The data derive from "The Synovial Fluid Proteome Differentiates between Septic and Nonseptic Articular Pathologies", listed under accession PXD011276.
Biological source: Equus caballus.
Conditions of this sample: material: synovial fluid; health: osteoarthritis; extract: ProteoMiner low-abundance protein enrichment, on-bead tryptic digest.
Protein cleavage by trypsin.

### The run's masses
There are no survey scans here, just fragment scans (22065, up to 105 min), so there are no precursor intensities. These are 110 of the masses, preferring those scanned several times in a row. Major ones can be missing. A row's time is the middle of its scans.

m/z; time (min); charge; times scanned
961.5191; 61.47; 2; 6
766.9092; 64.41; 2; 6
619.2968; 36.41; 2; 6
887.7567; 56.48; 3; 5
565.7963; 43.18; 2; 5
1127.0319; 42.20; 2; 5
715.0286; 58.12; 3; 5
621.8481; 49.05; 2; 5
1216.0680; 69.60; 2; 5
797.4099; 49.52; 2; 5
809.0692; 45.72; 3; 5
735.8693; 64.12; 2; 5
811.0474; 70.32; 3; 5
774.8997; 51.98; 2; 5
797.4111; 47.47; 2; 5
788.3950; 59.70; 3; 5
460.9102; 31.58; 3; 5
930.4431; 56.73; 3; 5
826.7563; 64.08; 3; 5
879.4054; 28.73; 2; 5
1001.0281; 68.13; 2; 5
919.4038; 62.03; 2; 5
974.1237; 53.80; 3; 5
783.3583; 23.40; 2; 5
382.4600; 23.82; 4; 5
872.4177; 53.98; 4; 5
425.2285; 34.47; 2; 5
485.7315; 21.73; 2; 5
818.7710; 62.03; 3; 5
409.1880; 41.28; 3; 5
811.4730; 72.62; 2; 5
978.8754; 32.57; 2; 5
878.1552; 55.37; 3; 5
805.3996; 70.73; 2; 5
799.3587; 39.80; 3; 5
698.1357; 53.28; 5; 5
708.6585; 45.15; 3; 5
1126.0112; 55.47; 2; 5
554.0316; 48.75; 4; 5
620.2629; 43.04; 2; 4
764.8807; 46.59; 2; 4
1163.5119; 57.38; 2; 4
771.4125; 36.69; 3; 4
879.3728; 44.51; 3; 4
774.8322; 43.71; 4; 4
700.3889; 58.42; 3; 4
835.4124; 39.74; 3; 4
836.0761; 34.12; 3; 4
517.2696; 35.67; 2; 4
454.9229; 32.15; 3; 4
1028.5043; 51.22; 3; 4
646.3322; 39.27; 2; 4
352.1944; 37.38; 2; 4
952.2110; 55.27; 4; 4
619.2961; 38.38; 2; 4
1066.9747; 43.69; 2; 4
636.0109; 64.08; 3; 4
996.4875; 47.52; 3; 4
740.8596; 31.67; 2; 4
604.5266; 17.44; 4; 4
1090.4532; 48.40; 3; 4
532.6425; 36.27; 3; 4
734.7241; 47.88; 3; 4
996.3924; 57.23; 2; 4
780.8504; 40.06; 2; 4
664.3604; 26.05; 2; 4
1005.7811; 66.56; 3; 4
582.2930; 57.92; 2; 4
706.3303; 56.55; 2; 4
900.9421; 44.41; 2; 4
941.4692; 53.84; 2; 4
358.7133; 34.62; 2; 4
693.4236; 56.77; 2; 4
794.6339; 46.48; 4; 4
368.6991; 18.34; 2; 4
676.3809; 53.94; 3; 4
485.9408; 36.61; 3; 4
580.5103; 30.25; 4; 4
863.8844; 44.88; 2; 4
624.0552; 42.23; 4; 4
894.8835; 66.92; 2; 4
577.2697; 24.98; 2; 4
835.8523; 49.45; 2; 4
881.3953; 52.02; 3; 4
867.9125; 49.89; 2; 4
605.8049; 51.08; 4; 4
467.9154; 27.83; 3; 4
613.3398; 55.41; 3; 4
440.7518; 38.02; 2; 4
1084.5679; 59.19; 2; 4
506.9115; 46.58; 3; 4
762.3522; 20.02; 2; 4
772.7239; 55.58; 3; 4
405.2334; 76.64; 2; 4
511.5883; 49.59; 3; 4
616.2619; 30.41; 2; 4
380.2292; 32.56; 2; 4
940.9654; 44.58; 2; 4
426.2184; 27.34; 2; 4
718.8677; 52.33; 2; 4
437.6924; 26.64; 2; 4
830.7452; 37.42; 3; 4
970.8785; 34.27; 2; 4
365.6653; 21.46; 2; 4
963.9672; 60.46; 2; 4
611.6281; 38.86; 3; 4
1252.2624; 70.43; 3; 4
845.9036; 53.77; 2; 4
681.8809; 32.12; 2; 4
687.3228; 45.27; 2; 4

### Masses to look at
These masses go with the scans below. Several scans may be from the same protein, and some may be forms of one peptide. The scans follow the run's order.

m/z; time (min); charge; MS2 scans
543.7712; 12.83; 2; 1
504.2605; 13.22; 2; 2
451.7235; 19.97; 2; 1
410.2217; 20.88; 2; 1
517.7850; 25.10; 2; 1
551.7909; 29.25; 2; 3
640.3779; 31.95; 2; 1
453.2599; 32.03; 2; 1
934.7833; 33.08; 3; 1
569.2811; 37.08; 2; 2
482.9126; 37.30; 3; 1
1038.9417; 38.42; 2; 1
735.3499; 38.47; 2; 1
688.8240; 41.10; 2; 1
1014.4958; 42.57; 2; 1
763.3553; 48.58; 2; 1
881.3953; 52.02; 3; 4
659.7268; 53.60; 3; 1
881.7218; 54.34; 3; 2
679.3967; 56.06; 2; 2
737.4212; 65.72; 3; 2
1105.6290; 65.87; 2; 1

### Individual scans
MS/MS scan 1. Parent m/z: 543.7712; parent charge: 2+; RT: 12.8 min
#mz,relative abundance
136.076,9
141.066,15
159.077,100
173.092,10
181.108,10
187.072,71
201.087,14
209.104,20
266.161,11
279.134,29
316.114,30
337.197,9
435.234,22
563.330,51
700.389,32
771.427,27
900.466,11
Candidate sequences: {"DAEAHKRPY": 0.99}
Protein: Complement factor D (A0A3Q2LBP6)
Peak assignments: 159.08 a2, 187.07 b2, 563.33 y4, 700.39 y5, 316.11 b3, 279.13 y2, 771.43 y6, 435.23 y3, 209.10 internal AH, 201.09 internal AE, 900.47 y7, 266.16 internal HK, 173.09 internal AE-CO, 181.11 internal AH-CO, 337.20 internal AHK, 136.08 immonium Y

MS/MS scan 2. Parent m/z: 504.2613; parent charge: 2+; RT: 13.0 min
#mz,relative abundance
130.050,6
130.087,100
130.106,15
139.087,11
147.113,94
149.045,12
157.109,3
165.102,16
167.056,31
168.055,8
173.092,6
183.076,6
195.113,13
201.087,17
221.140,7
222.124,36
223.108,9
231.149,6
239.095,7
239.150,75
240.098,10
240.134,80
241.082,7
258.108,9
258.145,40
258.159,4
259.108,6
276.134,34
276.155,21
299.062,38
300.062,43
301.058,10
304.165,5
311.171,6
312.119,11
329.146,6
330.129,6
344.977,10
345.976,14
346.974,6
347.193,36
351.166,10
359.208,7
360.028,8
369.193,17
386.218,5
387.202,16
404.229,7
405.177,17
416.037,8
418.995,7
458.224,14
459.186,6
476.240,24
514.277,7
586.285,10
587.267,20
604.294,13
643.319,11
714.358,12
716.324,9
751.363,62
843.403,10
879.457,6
Candidate sequences: {"QKFQEAEK": 0.99}
Protein: BPI fold containing family A member 2 (BPIFA2, F7DU87)
Peak assignments: 130.09 y1-NH3, 147.11 y1, 240.13 b2-NH3, 239.15 b2-H2O, 751.36 y6, 258.15 y2-H2O, 347.19 y3, 276.13 internal FQ, 476.24 y4, 276.16 y2, 587.27 y5-NH3, 201.09 internal EA, 405.18 internal FQE, 387.20 b3-NH3, 458.22 y4-H2O, 604.29 y5, 714.36 b6-H2O, 643.32 b5-H2O, 312.12 internal EAE-H2O, 586.29 y5-H2O, 843.40 b7-H2O, 240.10 internal QE-H2O, 258.11 internal QE, 514.28 b4-H2O, 404.23 b3, 173.09 internal EA-CO, 330.13 internal EAE, 183.08 internal EA-H2O, 329.15 internal QEA, 879.46 y7, 386.22 b3-H2O

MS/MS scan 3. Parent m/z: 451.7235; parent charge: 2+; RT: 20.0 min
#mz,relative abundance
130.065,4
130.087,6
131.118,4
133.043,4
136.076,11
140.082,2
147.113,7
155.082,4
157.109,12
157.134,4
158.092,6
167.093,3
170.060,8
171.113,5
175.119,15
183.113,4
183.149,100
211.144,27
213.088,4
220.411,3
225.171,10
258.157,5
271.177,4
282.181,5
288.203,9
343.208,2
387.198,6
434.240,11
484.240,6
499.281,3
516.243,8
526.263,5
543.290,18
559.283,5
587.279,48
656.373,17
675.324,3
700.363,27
Candidate sequences: {"RTEEPDR": 0.65, "RETPEDR": 0.25}
Another sequence also explains some of the peaks.
Protein: Luc7-like protein (LUC7L3, F6QD00), if the peptide is right
Peak assignments (top candidate): 175.12 y1, 157.11 y1-H2O, 516.24 b4, 158.09 y1-NH3, 387.20 b3, 258.16 b2

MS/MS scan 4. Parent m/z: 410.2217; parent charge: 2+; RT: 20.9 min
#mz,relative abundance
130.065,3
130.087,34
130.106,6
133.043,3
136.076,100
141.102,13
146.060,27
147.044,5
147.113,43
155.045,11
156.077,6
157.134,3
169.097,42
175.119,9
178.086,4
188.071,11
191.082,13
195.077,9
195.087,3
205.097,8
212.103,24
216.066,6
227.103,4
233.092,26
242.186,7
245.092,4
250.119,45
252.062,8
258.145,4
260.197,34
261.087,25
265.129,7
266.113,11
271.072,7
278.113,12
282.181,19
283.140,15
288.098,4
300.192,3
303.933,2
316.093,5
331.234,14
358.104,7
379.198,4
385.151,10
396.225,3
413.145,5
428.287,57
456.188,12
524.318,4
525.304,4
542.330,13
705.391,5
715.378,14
Candidate sequences: {"NYNPALK": 0.99}
Protein: Immunoglobulin heavy constant mu (IGHM, H9GZQ9)
Peak assignments: 136.08 immonium Y, 428.29 y4, 250.12 a2, 147.11 y1, 169.10 internal PA, 130.09 y1-NH3, 260.20 y2, 261.09 b2-NH3, 212.10 internal NP, 282.18 internal PAL, 283.14 internal NPA, 331.23 y3, 141.10 internal PA-CO, 542.33 y5, 278.11 b2, 242.19 y2-H2O, 705.39 y6, 525.30 y5-NH3, 396.23 internal NPAL

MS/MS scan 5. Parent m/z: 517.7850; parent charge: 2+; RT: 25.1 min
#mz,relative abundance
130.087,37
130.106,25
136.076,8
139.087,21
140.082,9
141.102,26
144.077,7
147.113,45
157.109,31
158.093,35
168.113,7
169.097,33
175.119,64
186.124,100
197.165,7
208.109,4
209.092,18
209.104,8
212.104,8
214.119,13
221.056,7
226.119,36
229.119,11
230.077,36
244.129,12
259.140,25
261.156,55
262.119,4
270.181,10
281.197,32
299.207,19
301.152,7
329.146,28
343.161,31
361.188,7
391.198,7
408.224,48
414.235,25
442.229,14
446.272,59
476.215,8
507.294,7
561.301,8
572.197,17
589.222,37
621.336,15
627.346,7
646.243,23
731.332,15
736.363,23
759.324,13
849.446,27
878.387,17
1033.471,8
Candidate sequences: {"GKLDNVFNK": 0.99}
Protein: BPI fold containing family A member 2 (BPIFA2, F7DU87)
Peak assignments: 186.12 b2, 261.16 y2, 408.22 y3, 147.11 y1, 130.09 y1-NH3, 230.08 internal DN, 169.10 b2-NH3, 281.20 b3-H2O, 343.16 internal LDN, 329.15 internal DNV, 849.45 y7, 414.24 b4, 736.36 y6, 299.21 b3, 621.34 y5, 442.23 internal LDNV, 214.12 internal NV, 244.13 y2-NH3, 229.12 internal LD, 476.22 internal DNVF, 361.19 internal NVF, 391.20 y3-NH3, 507.29 y4, 627.35 b6, 168.11 b2-H2O, 262.12 internal FN

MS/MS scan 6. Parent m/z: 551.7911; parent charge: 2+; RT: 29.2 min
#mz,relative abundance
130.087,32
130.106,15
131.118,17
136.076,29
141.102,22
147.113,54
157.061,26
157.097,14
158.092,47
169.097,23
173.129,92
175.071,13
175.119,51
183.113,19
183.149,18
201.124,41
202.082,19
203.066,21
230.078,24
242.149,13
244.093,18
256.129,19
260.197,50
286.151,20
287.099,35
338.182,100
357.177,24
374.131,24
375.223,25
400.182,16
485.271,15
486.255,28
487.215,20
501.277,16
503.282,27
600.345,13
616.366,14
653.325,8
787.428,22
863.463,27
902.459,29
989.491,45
Candidate sequences: {"ISN[+0.9840]GNIQDLK": 0.98}
Protein: BPI fold containing family A member 2 (BPIFA2, F7DU87)
Peak assignments: 173.13 a2, 147.11 y1, 260.20 y2, 989.49 y9, 201.12 b2, 287.10 internal N[+0.9840]GN, 130.09 y1-NH3, 902.46 y8, 486.26 y4-NH3, 503.28 y4, 375.22 y3, 374.13 internal SN[+0.9840]GN, 357.18 internal IQD, 787.43 y7, 203.07 internal SN[+0.9840], 487.22 b5, 183.11 b2-H2O, 244.09 internal QD, 400.18 internal N[+0.9840]GNI, 485.27 y4-H2O, 616.37 y5, 175.07 internal SN[+0.9840]-CO, 242.15 internal IQ

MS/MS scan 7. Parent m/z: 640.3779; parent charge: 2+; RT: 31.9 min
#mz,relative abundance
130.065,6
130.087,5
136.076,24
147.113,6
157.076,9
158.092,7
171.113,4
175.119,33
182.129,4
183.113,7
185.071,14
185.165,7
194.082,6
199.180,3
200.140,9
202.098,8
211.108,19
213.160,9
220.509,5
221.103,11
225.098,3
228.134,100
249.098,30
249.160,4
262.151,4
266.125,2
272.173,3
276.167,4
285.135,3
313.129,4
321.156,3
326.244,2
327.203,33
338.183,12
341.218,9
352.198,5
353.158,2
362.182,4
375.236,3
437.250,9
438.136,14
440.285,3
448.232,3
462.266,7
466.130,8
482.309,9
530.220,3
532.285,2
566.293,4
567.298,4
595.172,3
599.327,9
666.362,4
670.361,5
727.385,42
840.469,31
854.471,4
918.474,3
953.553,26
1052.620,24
Candidate sequences: {"VQVLLGAHSLSR": 0.99}
Protein: Complement factor D (A0A3Q2LBP6)
Peak assignments: 228.13 b2, 727.39 y7, 175.12 y1, 327.20 b3, 840.47 y8, 953.55 y9, 1052.62 y10, 211.11 b2-NH3, 338.18 internal HSL, 200.14 a2, 213.16 internal VL, 341.22 internal QVL, 599.33 y5, 158.09 y1-NH3, 462.27 y4, 185.17 internal VL-CO, 670.36 y6, 262.15 y2, 171.11 internal LG, 225.10 internal HS, 375.24 y3, 440.29 b4, 266.13 internal GAH, 326.24 internal VLL, 353.16 internal GAHS

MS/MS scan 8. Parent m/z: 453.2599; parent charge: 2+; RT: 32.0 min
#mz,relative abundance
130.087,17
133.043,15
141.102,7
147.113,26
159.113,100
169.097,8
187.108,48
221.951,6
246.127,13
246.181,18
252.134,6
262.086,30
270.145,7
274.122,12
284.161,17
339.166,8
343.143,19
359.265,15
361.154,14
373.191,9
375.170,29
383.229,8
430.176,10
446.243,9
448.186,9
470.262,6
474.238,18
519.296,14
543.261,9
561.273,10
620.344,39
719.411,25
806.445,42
Candidate sequences: {"VSVTC[+57.0215]LVK": 0.99}
Protein: Immunoglobulin heavy constant mu (IGHM, H9GZQ9)
Peak assignments: 159.11 a2, 187.11 b2, 806.45 y7, 620.34 y5, 262.09 internal TC[+57.0215], 375.17 internal TC[+57.0215]L, 147.11 y1, 719.41 y6, 343.14 internal VTC[+57.0215]-H2O, 474.24 internal VTC[+57.0215]L, 246.18 y2, 130.09 y1-NH3, 133.04 immonium C(cam), 359.27 y3, 519.30 y4, 361.15 internal VTC[+57.0215], 246.13 internal C[+57.0215]L-CO, 274.12 internal C[+57.0215]L, 448.19 internal SVTC[+57.0215], 373.19 internal C[+57.0215]LV, 169.10 b2-H2O

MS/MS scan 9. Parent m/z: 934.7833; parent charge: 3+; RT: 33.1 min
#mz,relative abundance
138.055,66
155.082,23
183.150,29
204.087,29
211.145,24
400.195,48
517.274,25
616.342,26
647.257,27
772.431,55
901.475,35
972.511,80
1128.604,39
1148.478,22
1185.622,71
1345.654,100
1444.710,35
Candidate sequences: {"RQDSC[+57.0215]KGDSGGPLVC[+57.0215]GGVAEGVVTSGPR": 0.90}
Protein: Complement factor D (A0A3Q2LBP6)
Peak assignments: 1345.65 y14, 972.51 y10, 1185.62 y13, 772.43 y8, 400.20 b3, 1128.60 y12, 1444.71 y15, 901.48 y9, 183.15 internal PL-CO, 647.26 b5, 616.34 y6, 517.27 y5, 211.15 internal PL, 155.08 internal GP, 1148.48 b11

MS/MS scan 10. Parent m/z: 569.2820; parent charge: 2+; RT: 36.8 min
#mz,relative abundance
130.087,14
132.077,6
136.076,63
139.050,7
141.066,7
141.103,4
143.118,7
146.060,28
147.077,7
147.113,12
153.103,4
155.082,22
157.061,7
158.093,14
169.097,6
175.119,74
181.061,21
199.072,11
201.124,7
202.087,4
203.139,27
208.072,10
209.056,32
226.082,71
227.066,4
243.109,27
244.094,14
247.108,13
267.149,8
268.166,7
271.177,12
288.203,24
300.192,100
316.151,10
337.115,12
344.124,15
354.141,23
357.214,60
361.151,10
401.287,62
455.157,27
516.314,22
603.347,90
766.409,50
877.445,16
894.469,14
Candidate sequences: {"ENQYSDLLR": 0.99}
Protein: Carboxypeptidase B2 (CPB2, A0A5F5PLV2)
Peak assignments: 603.35 y5, 175.12 y1, 226.08 b2-H2O, 136.08 immonium Y, 401.29 y3, 766.41 y6, 243.11 internal NQ, 288.20 y2, 354.14 b3-H2O, 516.31 y4, 877.45 y7-NH3, 158.09 y1-NH3, 244.09 b2, 894.47 y7, 271.18 y2-NH3, 316.15 internal SDL, 227.07 b2-NH3

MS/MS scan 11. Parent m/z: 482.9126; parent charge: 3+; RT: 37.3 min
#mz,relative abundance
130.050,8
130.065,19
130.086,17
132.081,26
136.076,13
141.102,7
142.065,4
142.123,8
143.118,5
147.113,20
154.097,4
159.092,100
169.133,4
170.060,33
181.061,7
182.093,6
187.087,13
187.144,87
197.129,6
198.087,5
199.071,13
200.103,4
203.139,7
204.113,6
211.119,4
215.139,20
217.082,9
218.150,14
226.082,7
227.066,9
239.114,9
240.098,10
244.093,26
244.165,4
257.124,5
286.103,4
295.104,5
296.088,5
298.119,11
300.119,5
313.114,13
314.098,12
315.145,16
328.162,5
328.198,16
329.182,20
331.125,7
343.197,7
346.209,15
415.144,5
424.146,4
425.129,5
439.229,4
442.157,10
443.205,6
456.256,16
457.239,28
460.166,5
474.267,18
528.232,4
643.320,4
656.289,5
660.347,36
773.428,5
Candidate sequences: {"TIQDSEIWQQAK": 0.99}
Protein: BPI fold containing family A member 2 (BPIFA2, F7DU87)
Peak assignments: 159.09 immonium W, 187.14 a2, 660.35 y5, 457.24 y4-NH3, 244.09 internal QD, 329.18 y3-NH3, 147.11 y1, 215.14 b2, 474.27 y4, 130.09 y1-NH3, 328.20 y3-H2O, 315.15 internal WQ, 456.26 y4-H2O, 346.21 y3, 218.15 y2, 199.07 internal SE-H2O, 313.11 internal QDS-H2O, 217.08 internal SE, 331.13 internal QDS, 343.20 b3, 197.13 b2-H2O, 443.21 internal WQQ, 257.12 internal QQ, 328.16 internal QQA, 656.29 b6-H2O, 773.43 y6, 460.17 internal QDSE, 643.32 y5-NH3, 200.10 internal QA, 528.23 b5-NH3

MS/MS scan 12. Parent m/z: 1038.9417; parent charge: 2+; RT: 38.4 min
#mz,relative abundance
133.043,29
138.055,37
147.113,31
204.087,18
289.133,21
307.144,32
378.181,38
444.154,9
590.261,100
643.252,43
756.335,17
Candidate sequences: {"[-17.0265]-QQC[+57.0215]KDIDEC[+57.0215]DIVPDAC[+57.0215]K": 0.90}
Protein: EGF-containing fibulin-like extracellular matrix protein 1 (EFEMP1, F6PVG3)
Peak assignments: 590.26 y5, 643.25 b5, 378.18 y3, 307.14 y2, 147.11 y1, 133.04 immonium C(cam), 289.13 y2-H2O, 756.34 b6, 444.15 internal PDAC[+57.0215]

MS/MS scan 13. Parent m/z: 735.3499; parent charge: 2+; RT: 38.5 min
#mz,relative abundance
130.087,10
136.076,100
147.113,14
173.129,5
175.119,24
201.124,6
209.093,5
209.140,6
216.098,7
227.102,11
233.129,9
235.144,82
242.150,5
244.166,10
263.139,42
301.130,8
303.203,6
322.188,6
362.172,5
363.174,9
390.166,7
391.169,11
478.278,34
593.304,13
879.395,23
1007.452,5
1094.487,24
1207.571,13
Candidate sequences: {"YVISQGNDDGVFR": 0.90}
Protein: Fibrillin-2 (FBN2, F6ZXJ2)
Peak assignments: 136.08 immonium Y, 235.14 a2, 263.14 b2, 478.28 y4, 175.12 y1, 1094.49 y10, 879.40 y8, 1207.57 y11, 593.30 y5, 216.10 internal SQ, 201.12 internal IS, 322.19 y2, 173.13 internal IS-CO, 1007.45 y9

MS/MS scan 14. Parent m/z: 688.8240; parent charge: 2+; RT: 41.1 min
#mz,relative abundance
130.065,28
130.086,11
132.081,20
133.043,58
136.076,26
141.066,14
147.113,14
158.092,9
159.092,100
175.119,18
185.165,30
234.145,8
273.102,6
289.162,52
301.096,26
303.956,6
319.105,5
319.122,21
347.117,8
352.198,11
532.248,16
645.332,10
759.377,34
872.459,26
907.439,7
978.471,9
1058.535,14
Candidate sequences: {"GTC[+57.0215]WLNIQDNR": 0.99}
Protein: Fibrillin-2 (FBN2, F6ZXJ2)
Peak assignments: 159.09 immonium W, 133.04 immonium C(cam), 289.16 y2, 759.38 y6, 301.10 b3-H2O, 872.46 y7, 319.12 internal C[+57.0215]W-CO, 175.12 y1, 532.25 y4, 1058.54 y8, 141.07 b2-H2O, 645.33 y5, 158.09 y1-NH3, 347.12 internal C[+57.0215]W, 319.11 b3

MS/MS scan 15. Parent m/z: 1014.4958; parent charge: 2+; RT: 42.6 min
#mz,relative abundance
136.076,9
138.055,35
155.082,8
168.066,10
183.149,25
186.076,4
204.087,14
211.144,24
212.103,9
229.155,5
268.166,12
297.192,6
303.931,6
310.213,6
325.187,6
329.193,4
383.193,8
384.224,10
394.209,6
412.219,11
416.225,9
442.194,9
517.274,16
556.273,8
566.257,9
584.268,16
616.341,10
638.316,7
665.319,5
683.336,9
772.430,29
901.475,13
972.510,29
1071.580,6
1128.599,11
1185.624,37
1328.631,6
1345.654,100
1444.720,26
Relative to scan 9, this peptide measures about 774.35 Da lighter. Shared peaks include scan 9's y6, y8, y9, y10, y12, y13, y14 and y15.
Candidate sequences: {"GDSGGPLVC[+57.0215]GGVAEGVVTSGPR": 0.99}
Protein: Complement factor D (A0A3Q2LBP6)
Peak assignments: 1345.65 y14, 1185.62 y13, 772.43 y8, 972.51 y10, 1444.72 y15, 183.15 internal PL-CO, 211.14 internal PL, 584.27 b7, 517.27 y5, 901.48 y9, 268.17 internal GPL, 1128.60 y12, 616.34 y6, 416.23 y4, 212.10 internal GGP, 566.26 b7-H2O, 683.34 b8, 155.08 internal GP, 556.27 a7, 1328.63 y14-NH3, 1071.58 y11, 325.19 internal GGPL, 310.21 internal PLV, 665.32 b8-H2O, 329.19 y3

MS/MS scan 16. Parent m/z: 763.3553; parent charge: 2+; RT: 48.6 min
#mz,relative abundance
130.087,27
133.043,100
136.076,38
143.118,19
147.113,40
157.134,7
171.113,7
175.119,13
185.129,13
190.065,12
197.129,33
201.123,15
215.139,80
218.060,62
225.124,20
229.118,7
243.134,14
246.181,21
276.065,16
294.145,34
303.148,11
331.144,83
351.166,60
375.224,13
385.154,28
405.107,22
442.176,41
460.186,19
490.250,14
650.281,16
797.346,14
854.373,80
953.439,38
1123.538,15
Candidate sequences: {"EIC[+57.0215]GLVGFC[+57.0215]DEVK": 0.99}
Protein: Prosaposin (PSAP, F6YQM5)
Peak assignments: 133.04 immonium C(cam), 331.14 internal IC[+57.0215]G, 854.37 y7, 215.14 a2, 218.06 internal C[+57.0215]G, 442.18 b4-H2O, 147.11 y1, 953.44 y8, 385.15 b3-H2O, 130.09 y1-NH3, 405.11 internal C[+57.0215]DE, 246.18 y2, 225.12 b2-H2O, 143.12 internal GL-CO, 460.19 b4, 276.07 internal C[+57.0215]D, 650.28 y5, 201.12 internal EV-CO, 1123.54 y10, 797.35 y6, 243.13 b2, 490.25 y4, 375.22 y3, 190.07 internal C[+57.0215]G-CO, 229.12 internal EV, 171.11 internal GL

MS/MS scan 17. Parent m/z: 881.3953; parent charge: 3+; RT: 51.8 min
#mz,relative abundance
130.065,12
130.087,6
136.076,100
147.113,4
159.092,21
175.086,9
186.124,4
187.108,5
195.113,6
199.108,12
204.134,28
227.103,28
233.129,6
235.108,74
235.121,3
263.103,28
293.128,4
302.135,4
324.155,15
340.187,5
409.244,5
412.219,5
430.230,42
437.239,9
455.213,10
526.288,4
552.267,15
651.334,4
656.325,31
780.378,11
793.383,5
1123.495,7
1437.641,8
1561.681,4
Candidate sequences: {"DFYPPEIDVEWQSNEHPEPEGK": 0.90}
Protein: Immunoglobulin heavy constant mu (IGHM, H9GZQ9)
Peak assignments: 136.08 immonium Y, 235.11 a2, 430.23 y4, 656.33 y6, 263.10 b2, 227.10 internal PE, 204.13 y2, 159.09 immonium W, 552.27 internal PPEID, 324.16 internal PPE, 199.11 internal PE-CO, 455.21 internal PEID, 437.24 internal PPEI, 1437.64 y12, 1123.50 y10, 195.11 internal PP, 130.09 y1-NH3, 340.19 internal PEI, 793.38 y7, 412.22 y4-H2O, 187.11 y2-NH3, 186.12 y2-H2O, 147.11 y1, 651.33 internal PPEIDV, 235.12 internal HP

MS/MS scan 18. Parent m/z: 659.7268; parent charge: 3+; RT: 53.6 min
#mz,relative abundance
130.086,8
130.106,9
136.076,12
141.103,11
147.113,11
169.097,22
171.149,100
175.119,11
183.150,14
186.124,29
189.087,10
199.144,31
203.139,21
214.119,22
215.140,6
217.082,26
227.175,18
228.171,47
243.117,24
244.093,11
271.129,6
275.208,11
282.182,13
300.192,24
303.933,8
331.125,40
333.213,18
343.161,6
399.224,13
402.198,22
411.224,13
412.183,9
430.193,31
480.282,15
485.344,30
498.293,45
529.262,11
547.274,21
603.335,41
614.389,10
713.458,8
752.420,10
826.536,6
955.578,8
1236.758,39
Candidate sequences: {"VVSENVIPALELVEPIKK": 0.99}
Protein: Prosaposin (PSAP, F6YQM5)
Peak assignments: 171.15 a2, 331.13 internal SEN, 1236.76 y11, 199.14 b2, 430.19 internal VSEN, 485.34 y4, 282.18 internal IPA, 411.22 internal PALE, 147.11 y1, 275.21 y2, 529.26 b5, 614.39 y5, 130.09 y1-NH3, 955.58 y8, 713.46 y6, 343.16 internal ENV, 826.54 y7

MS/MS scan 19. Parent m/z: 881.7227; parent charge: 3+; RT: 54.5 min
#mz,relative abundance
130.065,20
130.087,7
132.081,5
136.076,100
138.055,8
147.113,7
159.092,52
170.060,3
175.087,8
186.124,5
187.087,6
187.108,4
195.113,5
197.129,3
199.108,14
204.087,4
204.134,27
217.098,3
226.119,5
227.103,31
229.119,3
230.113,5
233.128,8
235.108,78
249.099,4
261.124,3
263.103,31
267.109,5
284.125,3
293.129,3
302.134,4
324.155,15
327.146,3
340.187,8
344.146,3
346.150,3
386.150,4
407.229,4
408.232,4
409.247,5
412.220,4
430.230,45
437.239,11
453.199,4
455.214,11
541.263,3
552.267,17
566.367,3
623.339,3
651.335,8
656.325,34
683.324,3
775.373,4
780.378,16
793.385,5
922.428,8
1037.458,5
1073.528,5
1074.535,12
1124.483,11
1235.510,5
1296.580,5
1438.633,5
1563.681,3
Relative to scan 17, this peptide measures about 0.98 Da heavier. Recurring here: scan 17's b2, y1, y2, y4, y6 and y7. Shifted by that mass: that scan's y10 to 1124.48, y12 to 1438.63.
Candidate sequences: {"DFYPPEIDVEWQSN[+0.9840]EHPEPEGK": 0.90}
Protein: Immunoglobulin heavy constant mu (IGHM, H9GZQ9)
Peak assignments: 136.08 immonium Y, 235.11 a2, 159.09 immonium W, 430.23 y4, 656.33 y6, 227.10 internal PE, 263.10 b2, 204.13 y2, 552.27 internal PPEID, 324.16 internal PPE, 199.11 internal PE-CO, 437.24 internal PPEI, 1124.48 y10, 455.21 internal PEID, 922.43 y8, 233.13 internal YP-CO, 651.34 internal PPEIDV, 340.19 internal PEI, 147.11 y1, 130.09 y1-NH3, 793.39 y7, 267.11 internal EH, 1438.63 y12, 1037.46 y9, 195.11 internal PP, 186.12 y2-H2O, 1235.51 y11-NH3, 453.20 internal PEPE, 187.11 y2-NH3, 775.37 y7-H2O, 249.10 internal EH-H2O, 412.22 y4-H2O, 261.12 internal YP, 229.12 internal ID, 683.32 internal PEIDVE, 344.15 internal DVE, 284.13 internal PEG, 541.26 y5-H2O

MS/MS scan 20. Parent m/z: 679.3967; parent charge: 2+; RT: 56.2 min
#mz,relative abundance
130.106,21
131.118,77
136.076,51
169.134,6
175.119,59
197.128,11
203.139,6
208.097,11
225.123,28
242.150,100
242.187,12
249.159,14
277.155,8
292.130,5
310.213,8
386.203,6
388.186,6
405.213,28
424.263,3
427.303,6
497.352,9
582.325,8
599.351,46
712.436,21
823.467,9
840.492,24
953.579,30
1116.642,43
Candidate sequences: {"LQYLQLPVLDR": 0.99}
Protein: Complement factor D (A0A3Q2LBP6)
Peak assignments: 242.15 b2, 175.12 y1, 136.08 immonium Y, 599.35 y5, 1116.64 y9, 953.58 y8, 225.12 b2-NH3, 405.21 b3, 840.49 y7, 712.44 y6, 249.16 internal YL-CO, 197.13 internal PV, 823.47 y7-NH3, 310.21 internal LPV, 277.16 internal YL, 582.33 y5-NH3, 388.19 b3-NH3, 169.13 internal PV-CO, 386.20 y3-NH3, 292.13 internal QY

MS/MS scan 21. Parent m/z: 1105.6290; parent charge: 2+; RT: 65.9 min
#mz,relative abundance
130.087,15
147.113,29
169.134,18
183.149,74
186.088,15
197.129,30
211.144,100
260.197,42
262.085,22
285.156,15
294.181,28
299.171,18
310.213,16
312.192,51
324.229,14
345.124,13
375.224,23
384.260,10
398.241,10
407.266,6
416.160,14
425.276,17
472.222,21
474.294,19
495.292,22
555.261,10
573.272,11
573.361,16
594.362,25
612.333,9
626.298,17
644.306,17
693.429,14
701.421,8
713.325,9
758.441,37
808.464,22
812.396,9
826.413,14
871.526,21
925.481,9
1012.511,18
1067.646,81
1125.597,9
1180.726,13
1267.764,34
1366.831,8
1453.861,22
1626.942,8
Candidate sequences: {"IPITC[+57.0215]TASVSLPVIGQVVDLK": 0.99}
Protein: BPI fold containing family A member 2 (BPIFA2, F7DU87)
Peak assignments: 211.14 b2, 1067.65 y10, 183.15 a2, 312.19 internal PIT, 260.20 y2, 758.44 y7, 1267.76 y12, 197.13 internal PV, 147.11 y1, 294.18 internal PIT-H2O, 594.36 internal PVIGQV, 375.22 y3, 495.29 internal PVIGQ, 262.09 internal TC[+57.0215], 1453.86 y14, 472.22 internal PITC[+57.0215], 871.53 y8, 474.29 y4, 1012.51 b10-H2O, 169.13 internal PV-CO, 299.17 internal IGQ, 425.28 b4, 644.31 internal PITC[+57.0215]TA, 573.36 y5, 310.21 internal LPV, 186.09 internal GQ, 285.16 internal GQV, 130.09 y1-NH3, 324.23 b3, 826.41 b8-H2O, 1180.73 y11, 573.27 internal PITC[+57.0215]T, 398.24 internal VIGQ, 925.48 b9-H2O, 1125.60 b11-H2O, 701.42 y6, 1366.83 y13, 407.27 b4-H2O

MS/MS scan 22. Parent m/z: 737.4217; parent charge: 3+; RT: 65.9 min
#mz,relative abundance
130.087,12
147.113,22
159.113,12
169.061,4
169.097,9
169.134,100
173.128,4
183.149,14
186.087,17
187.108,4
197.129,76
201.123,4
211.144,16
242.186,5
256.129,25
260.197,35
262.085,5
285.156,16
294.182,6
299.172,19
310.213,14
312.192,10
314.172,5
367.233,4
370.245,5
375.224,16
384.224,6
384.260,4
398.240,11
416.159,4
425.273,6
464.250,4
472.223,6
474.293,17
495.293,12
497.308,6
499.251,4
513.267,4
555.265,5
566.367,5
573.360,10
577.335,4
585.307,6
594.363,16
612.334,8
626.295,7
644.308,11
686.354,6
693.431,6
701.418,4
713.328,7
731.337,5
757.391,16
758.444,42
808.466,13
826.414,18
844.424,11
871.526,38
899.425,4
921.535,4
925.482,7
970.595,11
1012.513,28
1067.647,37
Same neutral mass as scan 21, at another charge and at about the same time. Recurring here: that scan's y2, y3, y4, y5, y6, y7, y8 and y10.
Candidate sequences: {"IPITC[+57.0215]TASVSLPVIGQVVDLK": 0.95}
Protein: BPI fold containing family A member 2 (BPIFA2, F7DU87)
Peak assignments: 169.13 internal PV-CO, 197.13 internal PV, 758.44 y7, 871.53 y8, 1067.65 y10, 260.20 y2, 1012.51 b10-H2O, 147.11 y1, 299.17 internal IGQ, 826.41 b8-H2O, 474.29 y4, 186.09 internal GQ, 375.22 y3, 285.16 internal GQV, 211.14 b2, 757.39 b7, 594.36 internal PVIGQV, 310.21 internal LPV, 183.15 a2, 495.29 internal PVIGQ, 159.11 internal SV-CO, 130.09 y1-NH3, 398.24 internal VIGQ, 970.60 y9, 844.42 b8, 644.31 internal PITC[+57.0215]TA, 573.36 y5, 312.19 internal PIT, 169.10 internal SV-H2O, 925.48 b9-H2O, 686.35 b6, 294.18 internal PIT-H2O, 384.22 internal GQVV, 585.31 b5, 472.22 internal PITC[+57.0215], 425.27 b4, 242.19 y2-H2O, 314.17 internal VVD, 262.09 internal TC[+57.0215], 367.23 internal PVIG, 701.42 y6, 187.11 internal SV, 201.12 internal SL, 173.13 internal SL-CO

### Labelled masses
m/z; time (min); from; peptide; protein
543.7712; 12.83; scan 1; DAEAHKRPY; Complement factor D (A0A3Q2LBP6)
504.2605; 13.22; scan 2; QKFQEAEK; BPIFA2
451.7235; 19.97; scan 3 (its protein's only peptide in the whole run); RTEEPDR (uncertain); LUC7L3, if the peptide is right (rests on one peptide)
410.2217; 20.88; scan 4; NYNPALK; IGHM
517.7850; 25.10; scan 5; GKLDNVFNK; BPIFA2
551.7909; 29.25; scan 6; ISN[+0.9840]GNIQDLK; BPIFA2
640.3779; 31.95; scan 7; VQVLLGAHSLSR; Complement factor D (A0A3Q2LBP6)
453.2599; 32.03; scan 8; VSVTC[+57.0215]LVK; IGHM
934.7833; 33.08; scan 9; RQDSC[+57.0215]KGDSGGPLVC[+57.0215]GGVAEGVVTSGPR; Complement factor D (A0A3Q2LBP6)
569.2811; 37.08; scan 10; ENQYSDLLR; CPB2
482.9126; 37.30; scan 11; TIQDSEIWQQAK; BPIFA2
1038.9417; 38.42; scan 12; [-17.0265]-QQC[+57.0215]KDIDEC[+57.0215]DIVPDAC[+57.0215]K; EFEMP1
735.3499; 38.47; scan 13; YVISQGNDDGVFR; FBN2
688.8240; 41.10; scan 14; GTC[+57.0215]WLNIQDNR; FBN2
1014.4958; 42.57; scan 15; GDSGGPLVC[+57.0215]GGVAEGVVTSGPR; Complement factor D (A0A3Q2LBP6)
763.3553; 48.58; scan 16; EIC[+57.0215]GLVGFC[+57.0215]DEVK; PSAP
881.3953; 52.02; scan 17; DFYPPEIDVEWQSNEHPEPEGK; IGHM
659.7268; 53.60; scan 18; VVSENVIPALELVEPIKK; PSAP
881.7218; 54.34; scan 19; DFYPPEIDVEWQSN[+0.9840]EHPEPEGK; IGHM
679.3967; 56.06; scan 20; LQYLQLPVLDR; Complement factor D (A0A3Q2LBP6)
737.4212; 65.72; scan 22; IPITC[+57.0215]TASVSLPVIGQVVDLK; BPIFA2
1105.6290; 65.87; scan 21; IPITC[+57.0215]TASVSLPVIGQVVDLK; BPIFA2

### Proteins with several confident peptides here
- Scans 1, 7, 9, 15 and 20: 5 peptides of Complement factor D (A0A3Q2LBP6). These scans cover residues 191-199, 236-247, 326-336 and 361-388 of its 419 residues.
- Scans 2, 5, 6, 11, 21 and 22: 5 peptides of BPI fold containing family A member 2 (BPIFA2, F7DU87). These scans cover residues 27-35, 64-83, 104-113 and 127-147 of its 249 residues.
- Scans 4, 8, 17 and 19: 3 peptides of Immunoglobulin heavy constant mu (IGHM, H9GZQ9). These scans cover residues 77-83 and 370-399 of its 525 residues.
- Scans 13 and 14: 2 peptides of Fibrillin-2 (FBN2, F6ZXJ2). These scans cover residues 896-906 and 2834-2846 of its 2912 residues.
- Scans 16 and 18: 2 peptides of Prosaposin (PSAP, F6YQM5). These scans cover residues 263-275 and 287-304 of its 551 residues.